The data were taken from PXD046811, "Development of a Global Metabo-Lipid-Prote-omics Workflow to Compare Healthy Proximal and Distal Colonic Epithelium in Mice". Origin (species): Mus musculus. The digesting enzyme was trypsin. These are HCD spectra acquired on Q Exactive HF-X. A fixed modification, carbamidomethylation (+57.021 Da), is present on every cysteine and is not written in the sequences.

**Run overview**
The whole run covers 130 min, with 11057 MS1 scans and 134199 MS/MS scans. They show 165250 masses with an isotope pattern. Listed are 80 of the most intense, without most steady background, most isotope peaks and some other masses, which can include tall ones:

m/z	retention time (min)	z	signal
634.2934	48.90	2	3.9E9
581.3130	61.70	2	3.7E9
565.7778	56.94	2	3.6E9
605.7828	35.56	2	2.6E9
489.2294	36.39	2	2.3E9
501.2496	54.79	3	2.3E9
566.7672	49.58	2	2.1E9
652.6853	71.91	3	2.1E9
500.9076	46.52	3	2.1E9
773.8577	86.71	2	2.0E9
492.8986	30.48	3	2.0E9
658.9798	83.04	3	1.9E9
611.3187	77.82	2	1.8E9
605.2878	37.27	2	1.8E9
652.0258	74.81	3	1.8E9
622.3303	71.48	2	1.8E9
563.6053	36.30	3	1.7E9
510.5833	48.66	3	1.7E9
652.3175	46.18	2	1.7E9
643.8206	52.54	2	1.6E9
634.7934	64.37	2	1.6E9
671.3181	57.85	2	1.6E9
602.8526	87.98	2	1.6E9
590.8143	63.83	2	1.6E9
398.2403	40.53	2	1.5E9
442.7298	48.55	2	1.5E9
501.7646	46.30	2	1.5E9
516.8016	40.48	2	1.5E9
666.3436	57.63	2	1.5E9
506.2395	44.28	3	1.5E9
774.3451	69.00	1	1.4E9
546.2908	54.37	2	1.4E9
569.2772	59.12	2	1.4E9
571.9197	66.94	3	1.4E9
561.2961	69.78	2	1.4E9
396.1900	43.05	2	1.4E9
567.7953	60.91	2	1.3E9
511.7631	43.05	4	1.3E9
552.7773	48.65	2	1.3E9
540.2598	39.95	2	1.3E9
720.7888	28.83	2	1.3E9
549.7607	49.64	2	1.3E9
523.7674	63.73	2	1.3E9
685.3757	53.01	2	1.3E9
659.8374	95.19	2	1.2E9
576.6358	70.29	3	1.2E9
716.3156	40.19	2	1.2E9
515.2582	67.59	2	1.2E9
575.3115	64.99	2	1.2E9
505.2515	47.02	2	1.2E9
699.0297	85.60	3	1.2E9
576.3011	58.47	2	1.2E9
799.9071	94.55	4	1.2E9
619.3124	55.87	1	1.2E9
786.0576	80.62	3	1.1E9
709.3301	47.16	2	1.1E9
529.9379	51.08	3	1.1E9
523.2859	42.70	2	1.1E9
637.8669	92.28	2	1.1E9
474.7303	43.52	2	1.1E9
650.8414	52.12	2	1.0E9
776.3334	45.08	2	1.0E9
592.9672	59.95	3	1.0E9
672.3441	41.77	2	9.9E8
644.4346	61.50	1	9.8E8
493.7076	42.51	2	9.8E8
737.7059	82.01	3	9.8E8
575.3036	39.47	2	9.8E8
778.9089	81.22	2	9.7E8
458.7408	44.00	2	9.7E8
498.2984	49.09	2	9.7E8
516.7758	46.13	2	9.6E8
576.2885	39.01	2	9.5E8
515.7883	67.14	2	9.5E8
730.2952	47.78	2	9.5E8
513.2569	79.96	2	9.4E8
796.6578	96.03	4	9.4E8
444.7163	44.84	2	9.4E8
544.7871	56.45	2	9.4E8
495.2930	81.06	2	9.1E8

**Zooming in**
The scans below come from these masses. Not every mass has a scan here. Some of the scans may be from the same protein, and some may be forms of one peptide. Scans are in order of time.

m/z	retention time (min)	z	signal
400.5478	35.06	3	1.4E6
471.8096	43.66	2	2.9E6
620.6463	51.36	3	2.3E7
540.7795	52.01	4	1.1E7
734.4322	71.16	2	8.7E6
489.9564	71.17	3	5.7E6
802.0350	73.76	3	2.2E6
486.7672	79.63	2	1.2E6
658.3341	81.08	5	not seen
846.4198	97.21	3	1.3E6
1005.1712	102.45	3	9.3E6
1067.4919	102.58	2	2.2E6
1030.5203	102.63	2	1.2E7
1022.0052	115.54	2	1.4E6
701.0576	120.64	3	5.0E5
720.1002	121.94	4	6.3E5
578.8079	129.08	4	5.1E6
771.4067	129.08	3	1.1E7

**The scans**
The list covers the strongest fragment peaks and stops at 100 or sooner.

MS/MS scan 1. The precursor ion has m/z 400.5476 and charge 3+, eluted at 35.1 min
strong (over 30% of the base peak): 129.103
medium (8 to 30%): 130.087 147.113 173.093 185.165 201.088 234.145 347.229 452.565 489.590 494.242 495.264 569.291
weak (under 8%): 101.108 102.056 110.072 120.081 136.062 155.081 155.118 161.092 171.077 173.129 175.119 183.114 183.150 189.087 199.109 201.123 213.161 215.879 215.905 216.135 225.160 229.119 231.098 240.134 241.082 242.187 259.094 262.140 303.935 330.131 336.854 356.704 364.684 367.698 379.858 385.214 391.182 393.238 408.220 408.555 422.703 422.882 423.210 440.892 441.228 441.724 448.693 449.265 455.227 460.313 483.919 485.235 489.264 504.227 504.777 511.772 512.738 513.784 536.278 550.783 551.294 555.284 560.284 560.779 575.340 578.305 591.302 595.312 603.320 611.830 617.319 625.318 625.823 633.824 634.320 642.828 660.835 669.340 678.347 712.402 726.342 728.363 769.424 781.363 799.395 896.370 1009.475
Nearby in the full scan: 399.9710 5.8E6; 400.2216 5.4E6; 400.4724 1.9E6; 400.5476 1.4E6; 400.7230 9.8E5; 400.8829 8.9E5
Fragment matches: 101.108: imm. K, 102.056: imm. E, 110.072: imm. H, 129.103: y(1)-H2O, 130.087: y(1)-NH3, 147.113: y(1), 185.165: a(2), 213.161: b(2), 262.140: y(2), 364.684: y(6)²⁺, 391.182: y(3), 441.724: y(8)-H2O²⁺, 485.235: y(9)-H2O²⁺, 494.242: y(9)²⁺, 550.783: y(10)²⁺, 591.302: y(5), 728.363: y(6), 799.395: y(7)
Putative peptide: VISTAHSLEDK
Est. probability: 0.99

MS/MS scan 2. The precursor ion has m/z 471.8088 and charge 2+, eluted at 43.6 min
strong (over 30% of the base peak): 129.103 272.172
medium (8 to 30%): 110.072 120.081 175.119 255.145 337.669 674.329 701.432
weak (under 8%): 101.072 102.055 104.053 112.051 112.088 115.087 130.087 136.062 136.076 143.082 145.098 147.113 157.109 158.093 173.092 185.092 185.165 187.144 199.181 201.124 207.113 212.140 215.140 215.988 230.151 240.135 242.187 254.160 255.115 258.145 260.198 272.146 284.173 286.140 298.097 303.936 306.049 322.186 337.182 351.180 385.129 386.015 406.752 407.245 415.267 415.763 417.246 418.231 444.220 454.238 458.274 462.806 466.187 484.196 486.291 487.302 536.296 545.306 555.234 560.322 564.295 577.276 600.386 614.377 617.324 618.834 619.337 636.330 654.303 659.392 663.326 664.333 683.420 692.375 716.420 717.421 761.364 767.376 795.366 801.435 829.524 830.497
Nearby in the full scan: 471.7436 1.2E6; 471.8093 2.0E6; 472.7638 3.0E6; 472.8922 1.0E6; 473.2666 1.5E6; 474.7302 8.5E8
Fragment matches: 112.088: imm. R-NH3, 157.109: y(1)-H2O, 158.093: y(1)-NH3, 175.119: y(1), 242.187: b(2), 406.752: y(7)-NH3²⁺, 415.267: y(7)²⁺, 462.806: precursor-H2O²⁺, 487.302: y(4), 600.386: y(5), 683.420: y(6)-H2O, 701.432: y(6), 829.524: y(7)
Putative peptide: LKTINVVR
Est. probability: 0.98
Probably co-isolated: CHSVAVSPCIER (3+), giving 298.097: b(2), 385.129: b(3), 417.246: y(3), 484.196: b(4), 555.234: b(5), 577.276: y(4), 654.303: b(6), 674.329: y(5), 761.364: y(6)

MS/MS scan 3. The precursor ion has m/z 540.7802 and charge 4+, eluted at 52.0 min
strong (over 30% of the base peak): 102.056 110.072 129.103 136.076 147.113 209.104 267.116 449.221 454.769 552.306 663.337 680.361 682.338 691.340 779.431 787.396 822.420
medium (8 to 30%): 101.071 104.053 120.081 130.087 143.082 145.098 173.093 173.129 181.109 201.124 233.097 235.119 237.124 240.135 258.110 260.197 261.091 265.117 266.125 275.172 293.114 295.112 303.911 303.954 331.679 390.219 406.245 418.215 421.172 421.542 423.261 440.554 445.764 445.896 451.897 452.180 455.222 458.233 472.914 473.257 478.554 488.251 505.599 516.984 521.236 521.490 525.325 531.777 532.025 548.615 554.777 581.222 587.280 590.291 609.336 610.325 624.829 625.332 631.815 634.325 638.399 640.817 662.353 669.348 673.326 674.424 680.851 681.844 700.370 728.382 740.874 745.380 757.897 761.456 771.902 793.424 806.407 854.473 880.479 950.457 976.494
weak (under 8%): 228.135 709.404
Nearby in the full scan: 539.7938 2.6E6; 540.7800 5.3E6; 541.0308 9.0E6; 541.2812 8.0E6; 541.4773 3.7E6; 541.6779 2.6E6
Fragment matches: 101.071: imm. Q, 102.056: imm. E, 110.072: imm. H, 129.103: y(1)-H2O, 130.087: y(1)-NH3, 136.076: imm. Y, 147.113: y(1), 181.109: a(2), 209.104: b(2), 260.197: y(2), 331.679: y(5)-H2O²⁺, 390.219: y(6)²⁺, 421.172: int. QEY, 423.261: y(3), 552.306: y(4), 554.777: b(10)²⁺, 590.291: b(11)²⁺, 631.815: b(12)-H2O²⁺, 640.817: b(12)²⁺, 662.353: y(5)-H2O, 663.337: y(5)-NH3, 680.361: y(5), 682.338: b(13)-H2O²⁺, 691.340: b(13)²⁺, 740.874: b(14)²⁺, 779.431: y(6), 880.479: y(7), 976.494: y(17)²⁺
Putative peptide: HANEEEKKAAATTVQEYLK
Est. probability: 0.99

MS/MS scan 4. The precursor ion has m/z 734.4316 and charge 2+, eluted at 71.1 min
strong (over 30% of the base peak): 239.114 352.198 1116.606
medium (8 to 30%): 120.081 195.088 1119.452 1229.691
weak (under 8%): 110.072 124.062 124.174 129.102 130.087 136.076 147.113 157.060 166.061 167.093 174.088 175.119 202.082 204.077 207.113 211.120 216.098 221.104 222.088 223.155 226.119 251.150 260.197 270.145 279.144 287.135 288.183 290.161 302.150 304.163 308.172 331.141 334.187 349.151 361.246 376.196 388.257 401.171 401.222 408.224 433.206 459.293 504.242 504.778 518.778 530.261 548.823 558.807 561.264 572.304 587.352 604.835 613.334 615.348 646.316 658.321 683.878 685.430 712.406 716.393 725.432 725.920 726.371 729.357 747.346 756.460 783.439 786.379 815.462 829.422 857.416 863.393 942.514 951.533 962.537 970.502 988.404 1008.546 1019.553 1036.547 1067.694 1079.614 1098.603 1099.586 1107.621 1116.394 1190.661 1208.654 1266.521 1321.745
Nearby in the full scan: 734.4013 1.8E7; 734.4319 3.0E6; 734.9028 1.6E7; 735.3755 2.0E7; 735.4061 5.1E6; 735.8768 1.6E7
Fragment matches: 129.102: y(1)-H2O, 130.087: y(1)-NH3, 147.113: y(1), 260.197: y(2), 361.246: y(3), 401.171: b(3), 504.778: b(10)²⁺, 604.835: b(12)²⁺, 613.334: b(5), 685.430: y(7), 712.406: b(6), 725.432: precursor-H2O²⁺, 725.920: precursor-NH3²⁺, 756.460: y(8), 783.439: b(7), 951.533: b(9), 1008.546: b(10), 1067.694: y(11), 1107.621: b(11), 1190.661: b(12)-H2O, 1208.654: b(12), 1321.745: b(13)
Putative peptide: REDLVVAPAGVTLK
Est. probability: 0.90
Probably co-isolated: THLPGFVEQAGALK (2+), giving 239.114: b(2), 352.198: b(3), 388.257: y(4), 459.293: y(5), 587.352: y(6), 716.393: y(7), 815.462: y(8), 962.537: y(9), 1019.553: y(10), 1116.606: y(11), 1229.691: y(12)

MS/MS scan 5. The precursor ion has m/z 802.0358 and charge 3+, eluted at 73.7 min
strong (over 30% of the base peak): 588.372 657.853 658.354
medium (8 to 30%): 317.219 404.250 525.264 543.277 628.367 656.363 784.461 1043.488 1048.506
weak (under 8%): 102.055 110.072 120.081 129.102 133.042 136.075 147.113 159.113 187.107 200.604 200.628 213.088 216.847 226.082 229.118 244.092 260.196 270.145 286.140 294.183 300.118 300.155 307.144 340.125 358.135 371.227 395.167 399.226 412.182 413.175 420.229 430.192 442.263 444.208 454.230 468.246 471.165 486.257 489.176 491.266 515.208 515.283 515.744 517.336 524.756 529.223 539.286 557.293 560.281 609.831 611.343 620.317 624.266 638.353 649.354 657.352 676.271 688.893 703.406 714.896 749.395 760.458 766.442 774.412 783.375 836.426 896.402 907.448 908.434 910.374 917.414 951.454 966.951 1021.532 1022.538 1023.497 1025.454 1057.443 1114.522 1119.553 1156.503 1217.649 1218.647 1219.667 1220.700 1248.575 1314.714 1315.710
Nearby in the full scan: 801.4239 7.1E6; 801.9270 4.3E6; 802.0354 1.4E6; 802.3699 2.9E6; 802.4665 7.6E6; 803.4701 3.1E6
Fragment matches: 102.055: imm. E, 120.081: imm. F, 133.042: imm. C(cam), 136.075: imm. Y, 515.744: y(10)-H2O²⁺, 524.756: y(10)²⁺, 529.223: b(9)²⁺, 560.281: y(11)²⁺, 676.271: b(6), 749.395: y(7), 836.426: y(8), 910.374: b(8), 951.454: y(9), 1025.454: b(20)-NH3²⁺, 1048.506: y(10), 1057.443: b(9), 1119.553: y(11), 1156.503: b(10), 1248.575: y(12)
Putative peptide: SCDKGQSFFVEAPDSPATAAYR
Est. probability: 0.90
Probably co-isolated: ENNMAPYYEALCK (2+), giving 147.113: y(1), 244.092: b(2), 307.144: y(2), 358.135: b(3), 420.229: y(3), 489.176: b(4), 491.266: y(4), 783.375: y(6), 1043.488: y(8), 1114.522: y(9)

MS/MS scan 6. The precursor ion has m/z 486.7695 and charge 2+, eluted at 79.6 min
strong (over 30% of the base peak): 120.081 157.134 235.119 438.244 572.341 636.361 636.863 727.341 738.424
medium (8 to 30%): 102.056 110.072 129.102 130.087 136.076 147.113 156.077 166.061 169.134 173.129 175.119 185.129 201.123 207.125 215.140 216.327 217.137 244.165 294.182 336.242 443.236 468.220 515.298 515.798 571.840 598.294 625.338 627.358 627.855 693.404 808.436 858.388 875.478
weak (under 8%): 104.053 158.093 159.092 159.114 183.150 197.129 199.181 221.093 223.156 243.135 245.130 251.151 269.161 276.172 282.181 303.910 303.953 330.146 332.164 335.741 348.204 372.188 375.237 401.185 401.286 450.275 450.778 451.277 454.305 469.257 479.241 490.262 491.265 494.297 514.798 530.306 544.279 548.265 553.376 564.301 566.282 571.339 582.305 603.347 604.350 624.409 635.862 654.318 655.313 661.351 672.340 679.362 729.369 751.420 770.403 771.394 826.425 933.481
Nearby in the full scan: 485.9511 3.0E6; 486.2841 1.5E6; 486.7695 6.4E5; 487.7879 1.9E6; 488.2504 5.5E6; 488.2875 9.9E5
Fragment matches: 104.053: imm. M, 110.072: imm. H, 120.081: imm. F, 129.102: y(1)-H2O, 130.087: y(1)-NH3, 147.113: y(1), 207.125: a(2), 235.119: b(2), 276.172: y(2)-H2O, 294.182: y(2), 332.164: int. LMS, 348.204: b(3), 438.244: y(7)²⁺, 479.241: b(4), 494.297: y(4), 548.265: b(5)-H2O, 566.282: b(5), 625.338: y(5), 661.351: b(6)-H2O, 679.362: b(6), 738.424: y(6), 826.425: b(7), 875.478: y(7)
Putative peptide: PHLMSIFK
Est. probability: 0.99

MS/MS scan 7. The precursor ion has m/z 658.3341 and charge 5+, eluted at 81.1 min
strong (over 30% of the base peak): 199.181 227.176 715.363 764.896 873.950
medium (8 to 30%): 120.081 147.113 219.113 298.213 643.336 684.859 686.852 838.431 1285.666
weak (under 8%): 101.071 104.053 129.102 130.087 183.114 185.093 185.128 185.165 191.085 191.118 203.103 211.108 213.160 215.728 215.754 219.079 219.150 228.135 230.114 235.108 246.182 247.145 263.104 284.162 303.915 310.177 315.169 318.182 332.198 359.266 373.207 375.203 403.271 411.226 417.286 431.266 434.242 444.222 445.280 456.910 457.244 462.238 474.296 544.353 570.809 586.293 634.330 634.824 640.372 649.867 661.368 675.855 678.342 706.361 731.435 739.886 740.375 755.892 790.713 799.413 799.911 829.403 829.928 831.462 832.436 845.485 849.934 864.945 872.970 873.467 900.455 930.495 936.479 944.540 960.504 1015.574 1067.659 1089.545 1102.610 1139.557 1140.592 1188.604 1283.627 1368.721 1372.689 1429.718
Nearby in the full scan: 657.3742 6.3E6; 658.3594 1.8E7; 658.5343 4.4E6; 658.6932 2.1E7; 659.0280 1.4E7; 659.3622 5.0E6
Fragment matches: 101.071: imm. Q, 104.053: imm. M, 129.102: y(1)-H2O, 130.087: y(1)-NH3, 147.113: y(1), 211.108: b(2)-NH3, 228.135: b(2), 310.177: y(2), 315.169: b(3), 411.226: y(3), 456.910: y(11)³⁺, 457.244: y(11)³⁺ M+1, 570.809: y(9)²⁺, 634.824: b(12)-H2O²⁺, 661.368: y(5), 675.855: y(11)-H2O²⁺, 684.859: y(11)²⁺, 739.886: y(12)-H2O²⁺, 740.375: y(12)-NH3²⁺, 799.413: y(13)²⁺, 799.911: y(13)²⁺ M+1, 849.934: y(14)²⁺, 900.455: y(15)²⁺, 1368.721: y(11)
Putative peptide: LNSEGKLEQTVSMATTTQPMTQHLHITYK
Est. probability: 0.90
Probably co-isolated: TSIAIDTIINQK (2+), giving 373.207: b(4), 831.462: y(7), 944.540: y(8), 1015.574: y(9)

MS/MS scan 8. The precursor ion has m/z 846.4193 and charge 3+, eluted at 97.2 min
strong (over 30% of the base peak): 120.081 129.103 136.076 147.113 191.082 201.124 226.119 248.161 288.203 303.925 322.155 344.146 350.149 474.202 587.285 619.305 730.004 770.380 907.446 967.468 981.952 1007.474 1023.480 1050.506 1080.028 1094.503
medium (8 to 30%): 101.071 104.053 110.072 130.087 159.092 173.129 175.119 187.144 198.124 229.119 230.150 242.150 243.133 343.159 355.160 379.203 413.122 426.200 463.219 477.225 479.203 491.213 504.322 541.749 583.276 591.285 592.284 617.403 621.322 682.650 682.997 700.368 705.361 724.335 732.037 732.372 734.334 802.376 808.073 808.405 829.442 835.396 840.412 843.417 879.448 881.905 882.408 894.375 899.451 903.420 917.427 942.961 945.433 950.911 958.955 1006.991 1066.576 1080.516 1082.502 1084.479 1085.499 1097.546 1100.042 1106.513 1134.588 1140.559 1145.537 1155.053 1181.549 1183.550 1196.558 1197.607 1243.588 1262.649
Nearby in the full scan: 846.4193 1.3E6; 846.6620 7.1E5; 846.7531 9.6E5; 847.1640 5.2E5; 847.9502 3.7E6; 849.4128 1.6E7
Fragment matches: 104.053: imm. M, 110.072: imm. H, 120.081: imm. F, 129.103: y(1)-H2O, 130.087: y(1)-NH3, 147.113: y(1), 201.124: a(2), 229.119: b(2), 230.150: y(2)-H2O, 248.161: y(2), 344.146: b(3), 379.203: y(3), 463.219: a(4), 491.213: b(4), 621.322: y(5), 732.037: y(17)³⁺, 732.372: y(6)-H2O, 770.380: y(18)³⁺, 808.073: y(19)³⁺, 808.405: y(19)³⁺ M+1, 840.412: precursor-H2O³⁺, 843.417: b(7)-H2O, 903.420: y(14)²⁺, 958.955: b(15)²⁺, 967.468: y(15)²⁺, 1023.480: b(16)²⁺, 1080.028: b(17)²⁺, 1097.546: y(17)²⁺, 1145.537: b(18)²⁺, 1155.053: y(18)²⁺
Putative peptide: DIDFLKEEEHDRFLEEIMTK
Est. probability: 0.90

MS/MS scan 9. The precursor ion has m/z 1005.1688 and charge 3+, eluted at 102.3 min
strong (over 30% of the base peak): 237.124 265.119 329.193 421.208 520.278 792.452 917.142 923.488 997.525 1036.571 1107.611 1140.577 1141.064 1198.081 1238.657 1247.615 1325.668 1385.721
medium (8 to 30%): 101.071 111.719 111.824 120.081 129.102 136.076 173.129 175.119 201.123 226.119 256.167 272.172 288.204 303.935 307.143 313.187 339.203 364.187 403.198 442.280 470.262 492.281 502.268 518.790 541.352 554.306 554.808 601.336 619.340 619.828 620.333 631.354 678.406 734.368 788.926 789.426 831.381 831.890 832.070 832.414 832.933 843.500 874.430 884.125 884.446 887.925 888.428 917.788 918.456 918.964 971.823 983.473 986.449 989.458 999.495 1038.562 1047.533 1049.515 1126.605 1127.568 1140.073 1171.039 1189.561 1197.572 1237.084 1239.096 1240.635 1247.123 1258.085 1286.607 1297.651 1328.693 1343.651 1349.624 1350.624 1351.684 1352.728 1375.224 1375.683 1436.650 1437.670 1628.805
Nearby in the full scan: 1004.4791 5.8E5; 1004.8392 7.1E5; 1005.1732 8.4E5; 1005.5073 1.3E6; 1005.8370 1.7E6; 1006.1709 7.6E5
Fragment matches: 136.076: imm. Y, 175.119: y(1), 237.124: a(2), 256.167: int. VGV, 265.119: b(2), 272.172: y(2), 329.193: y(3), 364.187: b(3), 403.198: b(4)-H2O, 421.208: b(4), 442.280: y(4), 492.281: a(5), 502.268: b(5)-H2O, 518.790: y(9)²⁺, 520.278: b(5), 541.352: y(5), 554.306: y(10)²⁺, 554.808: y(10)²⁺ M+1, 601.336: b(6)-H2O, 619.340: b(6), 619.828: y(11)²⁺, 620.333: y(11)²⁺ M+1, 678.406: y(6), 734.368: b(7), 789.426: y(14)²⁺, 792.452: y(7), 831.890: b(16)²⁺, 832.933: y(15)²⁺, 888.428: b(17)²⁺, 918.964: y(17)²⁺, 923.488: y(8), 983.473: y(18)²⁺, 989.458: b(19)²⁺, 999.495: precursor-NH3³⁺, 1036.571: y(9), 1047.533: y(19)²⁺, 1107.611: y(10), 1140.577: y(21)²⁺, 1189.561: y(22)-NH3²⁺, 1198.081: y(22)²⁺, 1237.084: b(23)²⁺, 1238.657: y(11), 1239.096: y(23)-NH3²⁺, 1247.615: y(23)²⁺, 1286.607: b(24)²⁺, 1325.668: y(25)²⁺, 1349.624: b(13), 1350.624: b(13) M+1, 1436.650: b(14)
Putative peptide: TYVGVVDGEKEGDSPQ[Deamidated]LMAIMNHVLGPR
Est. probability: 0.70

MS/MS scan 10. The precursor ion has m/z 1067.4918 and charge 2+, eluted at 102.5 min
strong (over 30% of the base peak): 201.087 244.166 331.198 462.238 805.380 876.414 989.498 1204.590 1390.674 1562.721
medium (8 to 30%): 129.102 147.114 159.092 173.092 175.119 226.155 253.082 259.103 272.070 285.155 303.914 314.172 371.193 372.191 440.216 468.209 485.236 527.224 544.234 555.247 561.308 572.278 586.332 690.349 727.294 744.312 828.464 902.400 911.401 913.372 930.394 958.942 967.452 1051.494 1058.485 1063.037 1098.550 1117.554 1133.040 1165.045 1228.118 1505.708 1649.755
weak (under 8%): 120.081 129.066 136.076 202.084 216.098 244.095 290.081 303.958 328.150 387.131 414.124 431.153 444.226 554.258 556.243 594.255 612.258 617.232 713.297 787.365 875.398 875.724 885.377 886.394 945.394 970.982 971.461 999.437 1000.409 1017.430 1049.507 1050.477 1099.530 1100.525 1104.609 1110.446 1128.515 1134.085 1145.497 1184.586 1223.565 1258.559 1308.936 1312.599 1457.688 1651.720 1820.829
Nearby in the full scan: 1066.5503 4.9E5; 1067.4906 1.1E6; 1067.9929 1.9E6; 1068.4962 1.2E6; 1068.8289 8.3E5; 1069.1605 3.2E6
Fragment matches: 129.102: y(1)-H2O, 147.114: y(1), 159.092: imm. W, 173.092: a(2), 201.087: b(2), 202.084: int. NS, 216.098: int. SQ, 226.155: y(2)-H2O, 244.166: y(2), 259.103: int. GNS, 285.155: int. LGN, 314.172: b(3), 331.198: y(3), 371.193: b(4), 372.191: int. LGNS, 444.226: y(4)-H2O, 462.238: y(4), 468.209: b(5)-NH3, 485.236: b(5), 554.258: b(6)-H2O, 555.247: b(6)-NH3, 561.308: y(5), 612.258: b(7)-NH3, 690.349: y(6), 727.294: b(8)-NH3, 744.312: b(8), 787.365: y(7)-H2O, 805.380: y(7), 876.414: y(8), 902.400: y(17)-NH3²⁺, 913.372: b(9)-NH3, 930.394: b(9), 958.942: y(18)-NH3²⁺, 967.452: y(18)²⁺, 989.498: y(9), 1000.409: b(10)-NH3, 1017.430: b(10), 1058.485: precursor-H2O²⁺, 1100.525: y(10)-NH3, 1117.554: y(10), 1145.497: b(11), 1204.590: y(11), 1258.559: b(12), 1312.599: b(13)-NH3, 1390.674: y(12), 1505.708: y(13), 1562.721: y(14), 1649.755: y(15), 1820.829: y(17)
Putative peptide: AELGNSGDWSQIADEVMSPK
Est. probability: 0.99

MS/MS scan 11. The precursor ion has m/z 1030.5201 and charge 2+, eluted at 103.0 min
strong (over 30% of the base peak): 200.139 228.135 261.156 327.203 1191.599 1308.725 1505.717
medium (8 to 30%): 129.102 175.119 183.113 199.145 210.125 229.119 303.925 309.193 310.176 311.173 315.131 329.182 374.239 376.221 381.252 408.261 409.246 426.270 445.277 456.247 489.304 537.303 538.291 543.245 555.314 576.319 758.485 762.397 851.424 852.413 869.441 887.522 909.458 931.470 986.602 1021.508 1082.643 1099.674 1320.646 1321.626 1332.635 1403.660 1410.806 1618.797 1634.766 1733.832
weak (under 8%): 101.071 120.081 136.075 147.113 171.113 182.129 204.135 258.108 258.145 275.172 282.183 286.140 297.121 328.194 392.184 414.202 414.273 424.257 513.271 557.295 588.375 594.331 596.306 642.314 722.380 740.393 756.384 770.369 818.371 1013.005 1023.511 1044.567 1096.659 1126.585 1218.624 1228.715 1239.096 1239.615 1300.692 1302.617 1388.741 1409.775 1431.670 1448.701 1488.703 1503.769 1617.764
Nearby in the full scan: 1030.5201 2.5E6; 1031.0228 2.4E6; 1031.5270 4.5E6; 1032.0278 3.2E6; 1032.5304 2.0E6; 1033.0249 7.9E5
Fragment matches: 101.071: a(1), 120.081: imm. F, 129.102: y(1)-H2O, 147.113: y(1), 199.145: int. VV, 200.139: a(2), 204.135: y(2), 210.125: b(2)-H2O, 228.135: b(2), 229.119: int. VE, 258.108: int. QE, 261.156: y(3), 286.140: int. VEG, 297.121: int. EGQ-H2O, 309.193: b(3)-H2O, 310.176: b(3)-NH3, 315.131: int. EGQ, 327.203: b(3), 374.239: y(4), 408.261: b(4)-H2O, 409.246: b(4)-NH3, 414.202: int. VEGQ, 426.270: b(4), 445.277: y(5), 537.303: b(5)-H2O, 538.291: b(5)-NH3, 555.314: b(5), 576.319: y(6), 594.331: b(6)-H2O, 596.306: y(11)²⁺, 722.380: b(7)-H2O, 740.393: b(7), 762.397: y(7), 851.424: b(8)-H2O, 852.413: b(8)-NH3, 869.441: b(8), 909.458: y(8), 1021.508: precursor-H2O²⁺, 1023.511: y(9), 1191.599: y(11), 1320.646: y(12), 1431.670: y(13)-NH3, 1448.701: y(13), 1488.703: y(14)-NH3, 1505.717: y(14), 1634.766: y(15), 1733.832: y(16)
Putative peptide: QVVVEGQEPANFWMALGGK
Est. probability: 0.99
Probably co-isolated: LGGTIDDCELVEGLVLTQK (2+), giving 171.113: b(2), 275.172: y(2), 329.182: b(4), 376.221: y(3), 489.304: y(4), 557.295: b(6), 588.375: y(5), 887.522: y(8), 1099.674: y(10), 1228.715: y(11), 1388.741: y(12), 1503.769: y(13), 1618.797: y(14)

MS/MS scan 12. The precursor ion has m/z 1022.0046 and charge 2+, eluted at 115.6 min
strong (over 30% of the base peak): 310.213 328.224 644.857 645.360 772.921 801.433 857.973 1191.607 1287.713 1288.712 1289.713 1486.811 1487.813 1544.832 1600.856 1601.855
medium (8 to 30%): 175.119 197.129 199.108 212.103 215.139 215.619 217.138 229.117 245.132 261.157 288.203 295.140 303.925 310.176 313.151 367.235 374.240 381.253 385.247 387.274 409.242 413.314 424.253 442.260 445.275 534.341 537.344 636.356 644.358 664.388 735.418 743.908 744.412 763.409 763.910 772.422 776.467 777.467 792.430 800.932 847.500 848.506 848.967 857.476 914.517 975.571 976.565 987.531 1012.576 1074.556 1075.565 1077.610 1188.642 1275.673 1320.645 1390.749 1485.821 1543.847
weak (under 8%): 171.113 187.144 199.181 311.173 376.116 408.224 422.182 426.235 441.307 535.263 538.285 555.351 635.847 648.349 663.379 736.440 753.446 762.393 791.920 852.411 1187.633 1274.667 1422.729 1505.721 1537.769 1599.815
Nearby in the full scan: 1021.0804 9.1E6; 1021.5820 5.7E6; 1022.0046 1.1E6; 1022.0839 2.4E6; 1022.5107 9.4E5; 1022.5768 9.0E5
Relative to scan 11, the neutral mass is about 17.03 Da lighter. Shared peaks include that scan's y(3), y(4), y(5), y(7), y(11), y(12) and y(14). Moved by the same mass: that scan's b(3) to 310.176, b(4) to 409.242, b(5) to 538.285, b(8) to 852.411.
Fragment matches: 261.157: y(3), 310.176: b(3), 374.240: y(4), 409.242: b(4), 445.275: y(5), 538.285: b(5), 762.393: y(7), 852.411: b(8), 1191.607: y(11), 1320.645: y(12), 1505.721: y(14)
Putative peptide: [Gln->pyro-Glu]-QVVVEGQEPANFWMALGGK
Est. probability: 0.90
Probably co-isolated: LTLLGGPTPNTGAALEFVLR (2+), giving 175.119: y(1), 215.139: b(2), 288.203: y(2), 328.224: b(3), 387.274: y(3), 441.307: b(4), 534.341: y(4), 555.351: b(6), 663.379: y(5), 753.446: b(8), 776.467: y(6), 847.500: y(7), 1287.713: y(12)

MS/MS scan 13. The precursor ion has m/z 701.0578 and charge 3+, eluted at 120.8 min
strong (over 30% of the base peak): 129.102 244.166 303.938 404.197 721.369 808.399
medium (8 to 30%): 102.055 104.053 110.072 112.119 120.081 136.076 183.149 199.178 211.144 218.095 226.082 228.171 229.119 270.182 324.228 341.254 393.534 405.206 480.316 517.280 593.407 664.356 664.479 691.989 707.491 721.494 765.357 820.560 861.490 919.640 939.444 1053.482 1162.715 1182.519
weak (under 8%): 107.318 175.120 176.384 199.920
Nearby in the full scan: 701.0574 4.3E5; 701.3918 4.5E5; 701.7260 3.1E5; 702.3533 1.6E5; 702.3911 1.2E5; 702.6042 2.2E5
Fragment matches: 102.055: imm. E, 104.053: imm. M, 120.081: imm. F, 129.102: y(1)-H2O, 211.144: b(2)-NH3, 228.171: b(2), 229.119: int. VE, 244.166: y(2), 270.182: int. IGV, 324.228: b(3)-NH3, 341.254: b(3), 404.197: y(3), 480.316: int. PIIGV, 517.280: y(4), 664.356: y(5), 664.479: b(6), 721.369: y(6), 721.494: b(7), 808.399: y(7), 820.560: b(8), 919.640: b(9), 939.444: y(8), 1053.482: y(9), 1162.715: b(11), 1182.519: y(10)
Putative peptide: VKLPIIGVVENMSGFICPK
Est. probability: 0.99

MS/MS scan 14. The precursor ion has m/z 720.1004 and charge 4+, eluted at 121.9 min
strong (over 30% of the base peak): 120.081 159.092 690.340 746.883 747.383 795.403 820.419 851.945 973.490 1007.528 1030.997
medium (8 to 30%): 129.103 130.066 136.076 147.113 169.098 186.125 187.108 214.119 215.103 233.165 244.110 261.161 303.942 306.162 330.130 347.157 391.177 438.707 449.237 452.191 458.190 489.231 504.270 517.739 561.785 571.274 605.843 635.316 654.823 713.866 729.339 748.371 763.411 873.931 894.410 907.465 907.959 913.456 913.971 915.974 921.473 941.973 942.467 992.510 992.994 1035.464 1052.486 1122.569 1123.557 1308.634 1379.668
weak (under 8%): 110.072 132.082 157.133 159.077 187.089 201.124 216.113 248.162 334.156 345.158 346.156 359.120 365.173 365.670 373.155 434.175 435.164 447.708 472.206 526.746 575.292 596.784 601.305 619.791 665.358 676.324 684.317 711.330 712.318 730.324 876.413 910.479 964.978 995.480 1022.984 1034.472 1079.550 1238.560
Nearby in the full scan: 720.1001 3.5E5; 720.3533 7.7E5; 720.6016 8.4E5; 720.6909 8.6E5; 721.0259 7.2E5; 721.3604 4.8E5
Fragment matches: 110.072: imm. H, 120.081: imm. F, 129.103: y(1)-H2O, 147.113: y(1), 159.077: int. TG, 159.092: imm. W, 216.113: y(4)-H2O²⁺, 233.165: int. FL-CO, 244.110: int. GW, 248.162: y(2), 261.161: int. FL, 306.162: int. WF-CO, 334.156: int. WF, 345.158: int. TGW, 365.173: b(7)-H2O²⁺, 391.177: int. GWF, 434.175: b(4)-H2O, 435.164: b(4)-NH3, 438.707: b(8)-H2O²⁺, 447.708: b(8)²⁺, 449.237: y(4), 452.191: b(4), 489.231: b(9)-H2O²⁺, 504.270: y(8)²⁺, 517.739: b(10)-H2O²⁺, 526.746: b(10)²⁺, 561.785: y(9)²⁺, 619.791: b(11)²⁺, 635.316: y(5), 654.823: y(10)²⁺, 684.317: b(12)-H2O²⁺, 690.340: y(11)²⁺, 729.339: b(7)-H2O, 730.324: b(7)-NH3, 746.883: y(12)²⁺, 747.383: y(12)²⁺ M+1, 748.371: b(19)³⁺, 763.411: y(6), 820.419: y(13)²⁺, 876.413: b(8)-H2O, 894.410: b(8), 910.479: y(7), 913.456: y(14)²⁺, 941.973: y(15)²⁺, 942.467: y(15)²⁺ M+1, 992.510: y(16)²⁺, 1007.528: y(8), 1034.472: b(10)-H2O, 1035.464: b(10)-NH3, 1052.486: b(10), 1122.569: y(9), 1238.560: b(11), 1308.634: y(10), 1379.668: y(11)
Putative peptide: QGHEPPTFTGWFLAWDPFKWSNTK
Est. probability: 0.99

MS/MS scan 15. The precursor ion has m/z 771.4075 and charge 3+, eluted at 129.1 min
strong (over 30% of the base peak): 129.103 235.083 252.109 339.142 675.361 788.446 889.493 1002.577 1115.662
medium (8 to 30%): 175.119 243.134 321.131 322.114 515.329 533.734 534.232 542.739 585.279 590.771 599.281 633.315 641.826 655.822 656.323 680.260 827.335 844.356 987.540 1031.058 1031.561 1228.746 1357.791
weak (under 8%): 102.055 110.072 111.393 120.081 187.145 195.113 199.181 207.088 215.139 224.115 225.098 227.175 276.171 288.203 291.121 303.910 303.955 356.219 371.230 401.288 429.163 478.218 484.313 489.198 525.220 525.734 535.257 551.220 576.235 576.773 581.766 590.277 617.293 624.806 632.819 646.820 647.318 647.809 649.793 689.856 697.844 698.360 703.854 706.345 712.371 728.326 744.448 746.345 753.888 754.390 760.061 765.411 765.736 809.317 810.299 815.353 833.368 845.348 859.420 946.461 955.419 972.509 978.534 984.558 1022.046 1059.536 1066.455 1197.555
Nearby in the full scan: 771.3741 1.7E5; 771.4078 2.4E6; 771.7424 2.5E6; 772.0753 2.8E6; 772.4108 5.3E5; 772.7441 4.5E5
Fragment matches: 102.055: imm. E, 110.072: imm. H, 120.081: imm. F, 175.119: y(1), 187.145: int. LT-CO, 199.181: int. LI-CO, 207.088: int. HS-H2O, 215.139: int. LT, 224.115: a(2), 225.098: int. HS, 227.175: int. LI, 235.083: b(2)-NH3, 243.134: int. EL, 252.109: b(2), 276.171: int. FK, 288.203: y(2), 321.131: b(3)-H2O, 322.114: b(3)-NH3, 339.142: b(3), 356.219: int. ELI, 371.230: int. KEL, 401.288: y(3), 429.163: int. SPDE, 478.218: b(8)²⁺, 484.313: int. KELI, 489.198: int. PDEF, 515.329: y(4), 533.734: b(9)-H2O²⁺, 534.232: b(9)-H2O²⁺ M+1, 542.739: b(9)²⁺, 551.220: b(5), 590.277: b(10)-H2O²⁺, 590.771: b(10)-NH3²⁺, 599.281: b(10)²⁺, 617.293: int. PDEFK, 646.820: b(11)-H2O²⁺, 647.318: b(11)-H2O²⁺ M+1, 655.822: b(11)²⁺, 656.323: b(11)²⁺ M+1, 675.361: y(5), 680.260: b(6), 703.854: b(12)-NH3²⁺, 712.371: b(12)²⁺, 753.888: b(13)-H2O²⁺, 765.411: precursor-H2O³⁺, 765.736: precursor-NH3³⁺, 788.446: y(6), 809.317: b(7)-H2O, 810.299: b(7)-NH3, 827.335: b(7), 889.493: y(7), 955.419: b(8), 978.534: y(16)-H2O²⁺, 984.558: y(8)-H2O, 987.540: y(16)²⁺, 1002.577: y(8), 1022.046: y(17)-H2O²⁺, 1031.058: y(17)²⁺, 1031.561: y(17)²⁺ M+1, 1066.455: b(9)-H2O, 1115.662: y(9), 1197.555: b(10), 1228.746: y(10), 1357.791: y(11)
Putative peptide: NHSPDEFKELILTLCNLIR
Est. probability: 0.99

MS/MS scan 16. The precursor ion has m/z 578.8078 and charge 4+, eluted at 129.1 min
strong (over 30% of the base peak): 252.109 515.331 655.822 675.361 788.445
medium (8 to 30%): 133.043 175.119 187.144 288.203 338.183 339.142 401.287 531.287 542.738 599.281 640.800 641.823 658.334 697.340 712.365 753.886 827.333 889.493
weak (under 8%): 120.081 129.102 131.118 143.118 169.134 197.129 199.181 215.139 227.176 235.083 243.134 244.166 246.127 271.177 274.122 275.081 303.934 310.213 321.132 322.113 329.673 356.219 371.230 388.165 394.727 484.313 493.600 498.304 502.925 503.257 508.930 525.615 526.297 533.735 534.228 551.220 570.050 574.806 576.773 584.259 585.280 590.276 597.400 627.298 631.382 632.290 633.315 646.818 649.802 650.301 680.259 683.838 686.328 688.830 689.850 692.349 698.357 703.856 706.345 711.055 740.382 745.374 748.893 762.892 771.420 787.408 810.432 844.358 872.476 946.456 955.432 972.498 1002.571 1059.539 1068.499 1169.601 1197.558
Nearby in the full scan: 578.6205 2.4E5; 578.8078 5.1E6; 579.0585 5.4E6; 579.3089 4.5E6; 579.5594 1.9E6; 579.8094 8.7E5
Same neutral mass as scan 15, at another charge and at about the same time. The peaks in common include that scan's y(1), y(2), y(3), y(4), y(5), y(6), y(7) and y(8).
Fragment matches: 120.081: imm. F, 133.043: imm. C(cam), 175.119: y(1), 187.144: int. LT-CO, 197.129: int. LT-H2O, 199.181: int. LI-CO, 215.139: int. LT, 227.176: int. LI, 235.083: b(2)-NH3, 243.134: int. EL, 246.127: int. LC-CO, 252.109: b(2), 271.177: y(2)-NH3, 274.122: int. LC, 275.081: int. CN, 288.203: y(2), 321.132: b(3)-H2O, 322.113: b(3)-NH3, 329.673: y(5)-NH3²⁺, 338.183: y(5)²⁺, 339.142: b(3), 356.219: int. ELI, 371.230: int. KEL, 388.165: int. LCN, 394.727: y(6)²⁺, 401.287: y(3), 484.313: int. KELI, 498.304: y(4)-NH3, 508.930: b(13)³⁺, 515.331: y(4), 533.735: b(9)-H2O²⁺, 534.228: b(9)-NH3²⁺, 542.738: b(9)²⁺, 551.220: b(5), 590.276: b(10)-H2O²⁺, 599.281: b(10)²⁺, 646.818: b(11)-H2O²⁺, 655.822: b(11)²⁺, 658.334: y(5)-NH3, 675.361: y(5), 680.259: b(6), 703.856: b(12)-NH3²⁺, 712.365: b(12)²⁺, 753.886: b(13)-H2O²⁺, 762.892: b(13)²⁺, 771.420: y(6)-NH3, 788.445: y(6), 810.432: b(14)-H2O²⁺, 827.333: b(7), 872.476: y(7)-NH3, 889.493: y(7), 955.432: b(8), 1002.571: y(8), 1197.558: b(10)
Putative peptide: NHSPDEFKELILTLCNLIR
Est. probability: 0.99

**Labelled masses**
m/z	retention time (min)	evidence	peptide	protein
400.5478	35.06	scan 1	VISTAHSLEDK	Cryzl1
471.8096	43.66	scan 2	LKTINVVR	Mecr
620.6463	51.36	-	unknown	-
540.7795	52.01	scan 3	HANEEEKKAAATTVQEYLK	Vil1
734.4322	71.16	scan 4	REDLVVAPAGVTLK	Impdh2
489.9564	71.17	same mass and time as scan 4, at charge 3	REDLVVAPAGVTLK	Impdh2
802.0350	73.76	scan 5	SCDKGQSFFVEAPDSPATAAYR	Nubp1
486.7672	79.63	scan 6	PHLMSIFK	Vil1
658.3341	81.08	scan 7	LNSEGKLEQTVSMATTTQPMTQHLHITYK	Thap4
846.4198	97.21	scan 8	DIDFLKEEEHDRFLEEIMTK	Impdh2
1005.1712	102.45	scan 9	TYVGVVDGEKEGDSPQ[Deamidated]LMAIMNHVLGPR (uncertain)	Vil1, if the peptide is right
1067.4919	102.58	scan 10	AELGNSGDWSQIADEVMSPK	Vil1
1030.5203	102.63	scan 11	QVVVEGQEPANFWMALGGK	Vil1
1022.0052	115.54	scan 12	[Gln->pyro-Glu]-QVVVEGQEPANFWMALGGK	Vil1
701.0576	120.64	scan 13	VKLPIIGVVENMSGFICPK	Nubp1
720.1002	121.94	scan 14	QGHEPPTFTGWFLAWDPFKWSNTK	Vil1
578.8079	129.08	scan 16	NHSPDEFKELILTLCNLIR	Mecr
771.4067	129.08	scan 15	NHSPDEFKELILTLCNLIR	Mecr

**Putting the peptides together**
- Scans 2, 15 and 16: 2 peptides of Enoyl-[acyl-carrier-protein] reductase, mitochondrial (Mecr, Q9DCS3). These scans cover residues 209-216 and 318-336 of its 373 residues.
- Scans 3, 6, 10, 11, 12 and 14: 5 peptides of Villin-1 (Vil1, Q62468). These scans cover residues 486-493, 583-601, 665-683, 700-723 and 730-749 of its 827 residues. Scan 9 may belong here too.
- Scans 4 and 8: 2 peptides of Inosine-5'-monophosphate dehydrogenase 2 (Impdh2, P24547). These scans cover residues 162-195 of its 514 residues.
- Scans 5 and 13: 2 peptides of Cytosolic Fe-S cluster assembly factor NUBP1 (Nubp1, Q9R060). These scans cover residues 219-237 and 276-297 of its 320 residues.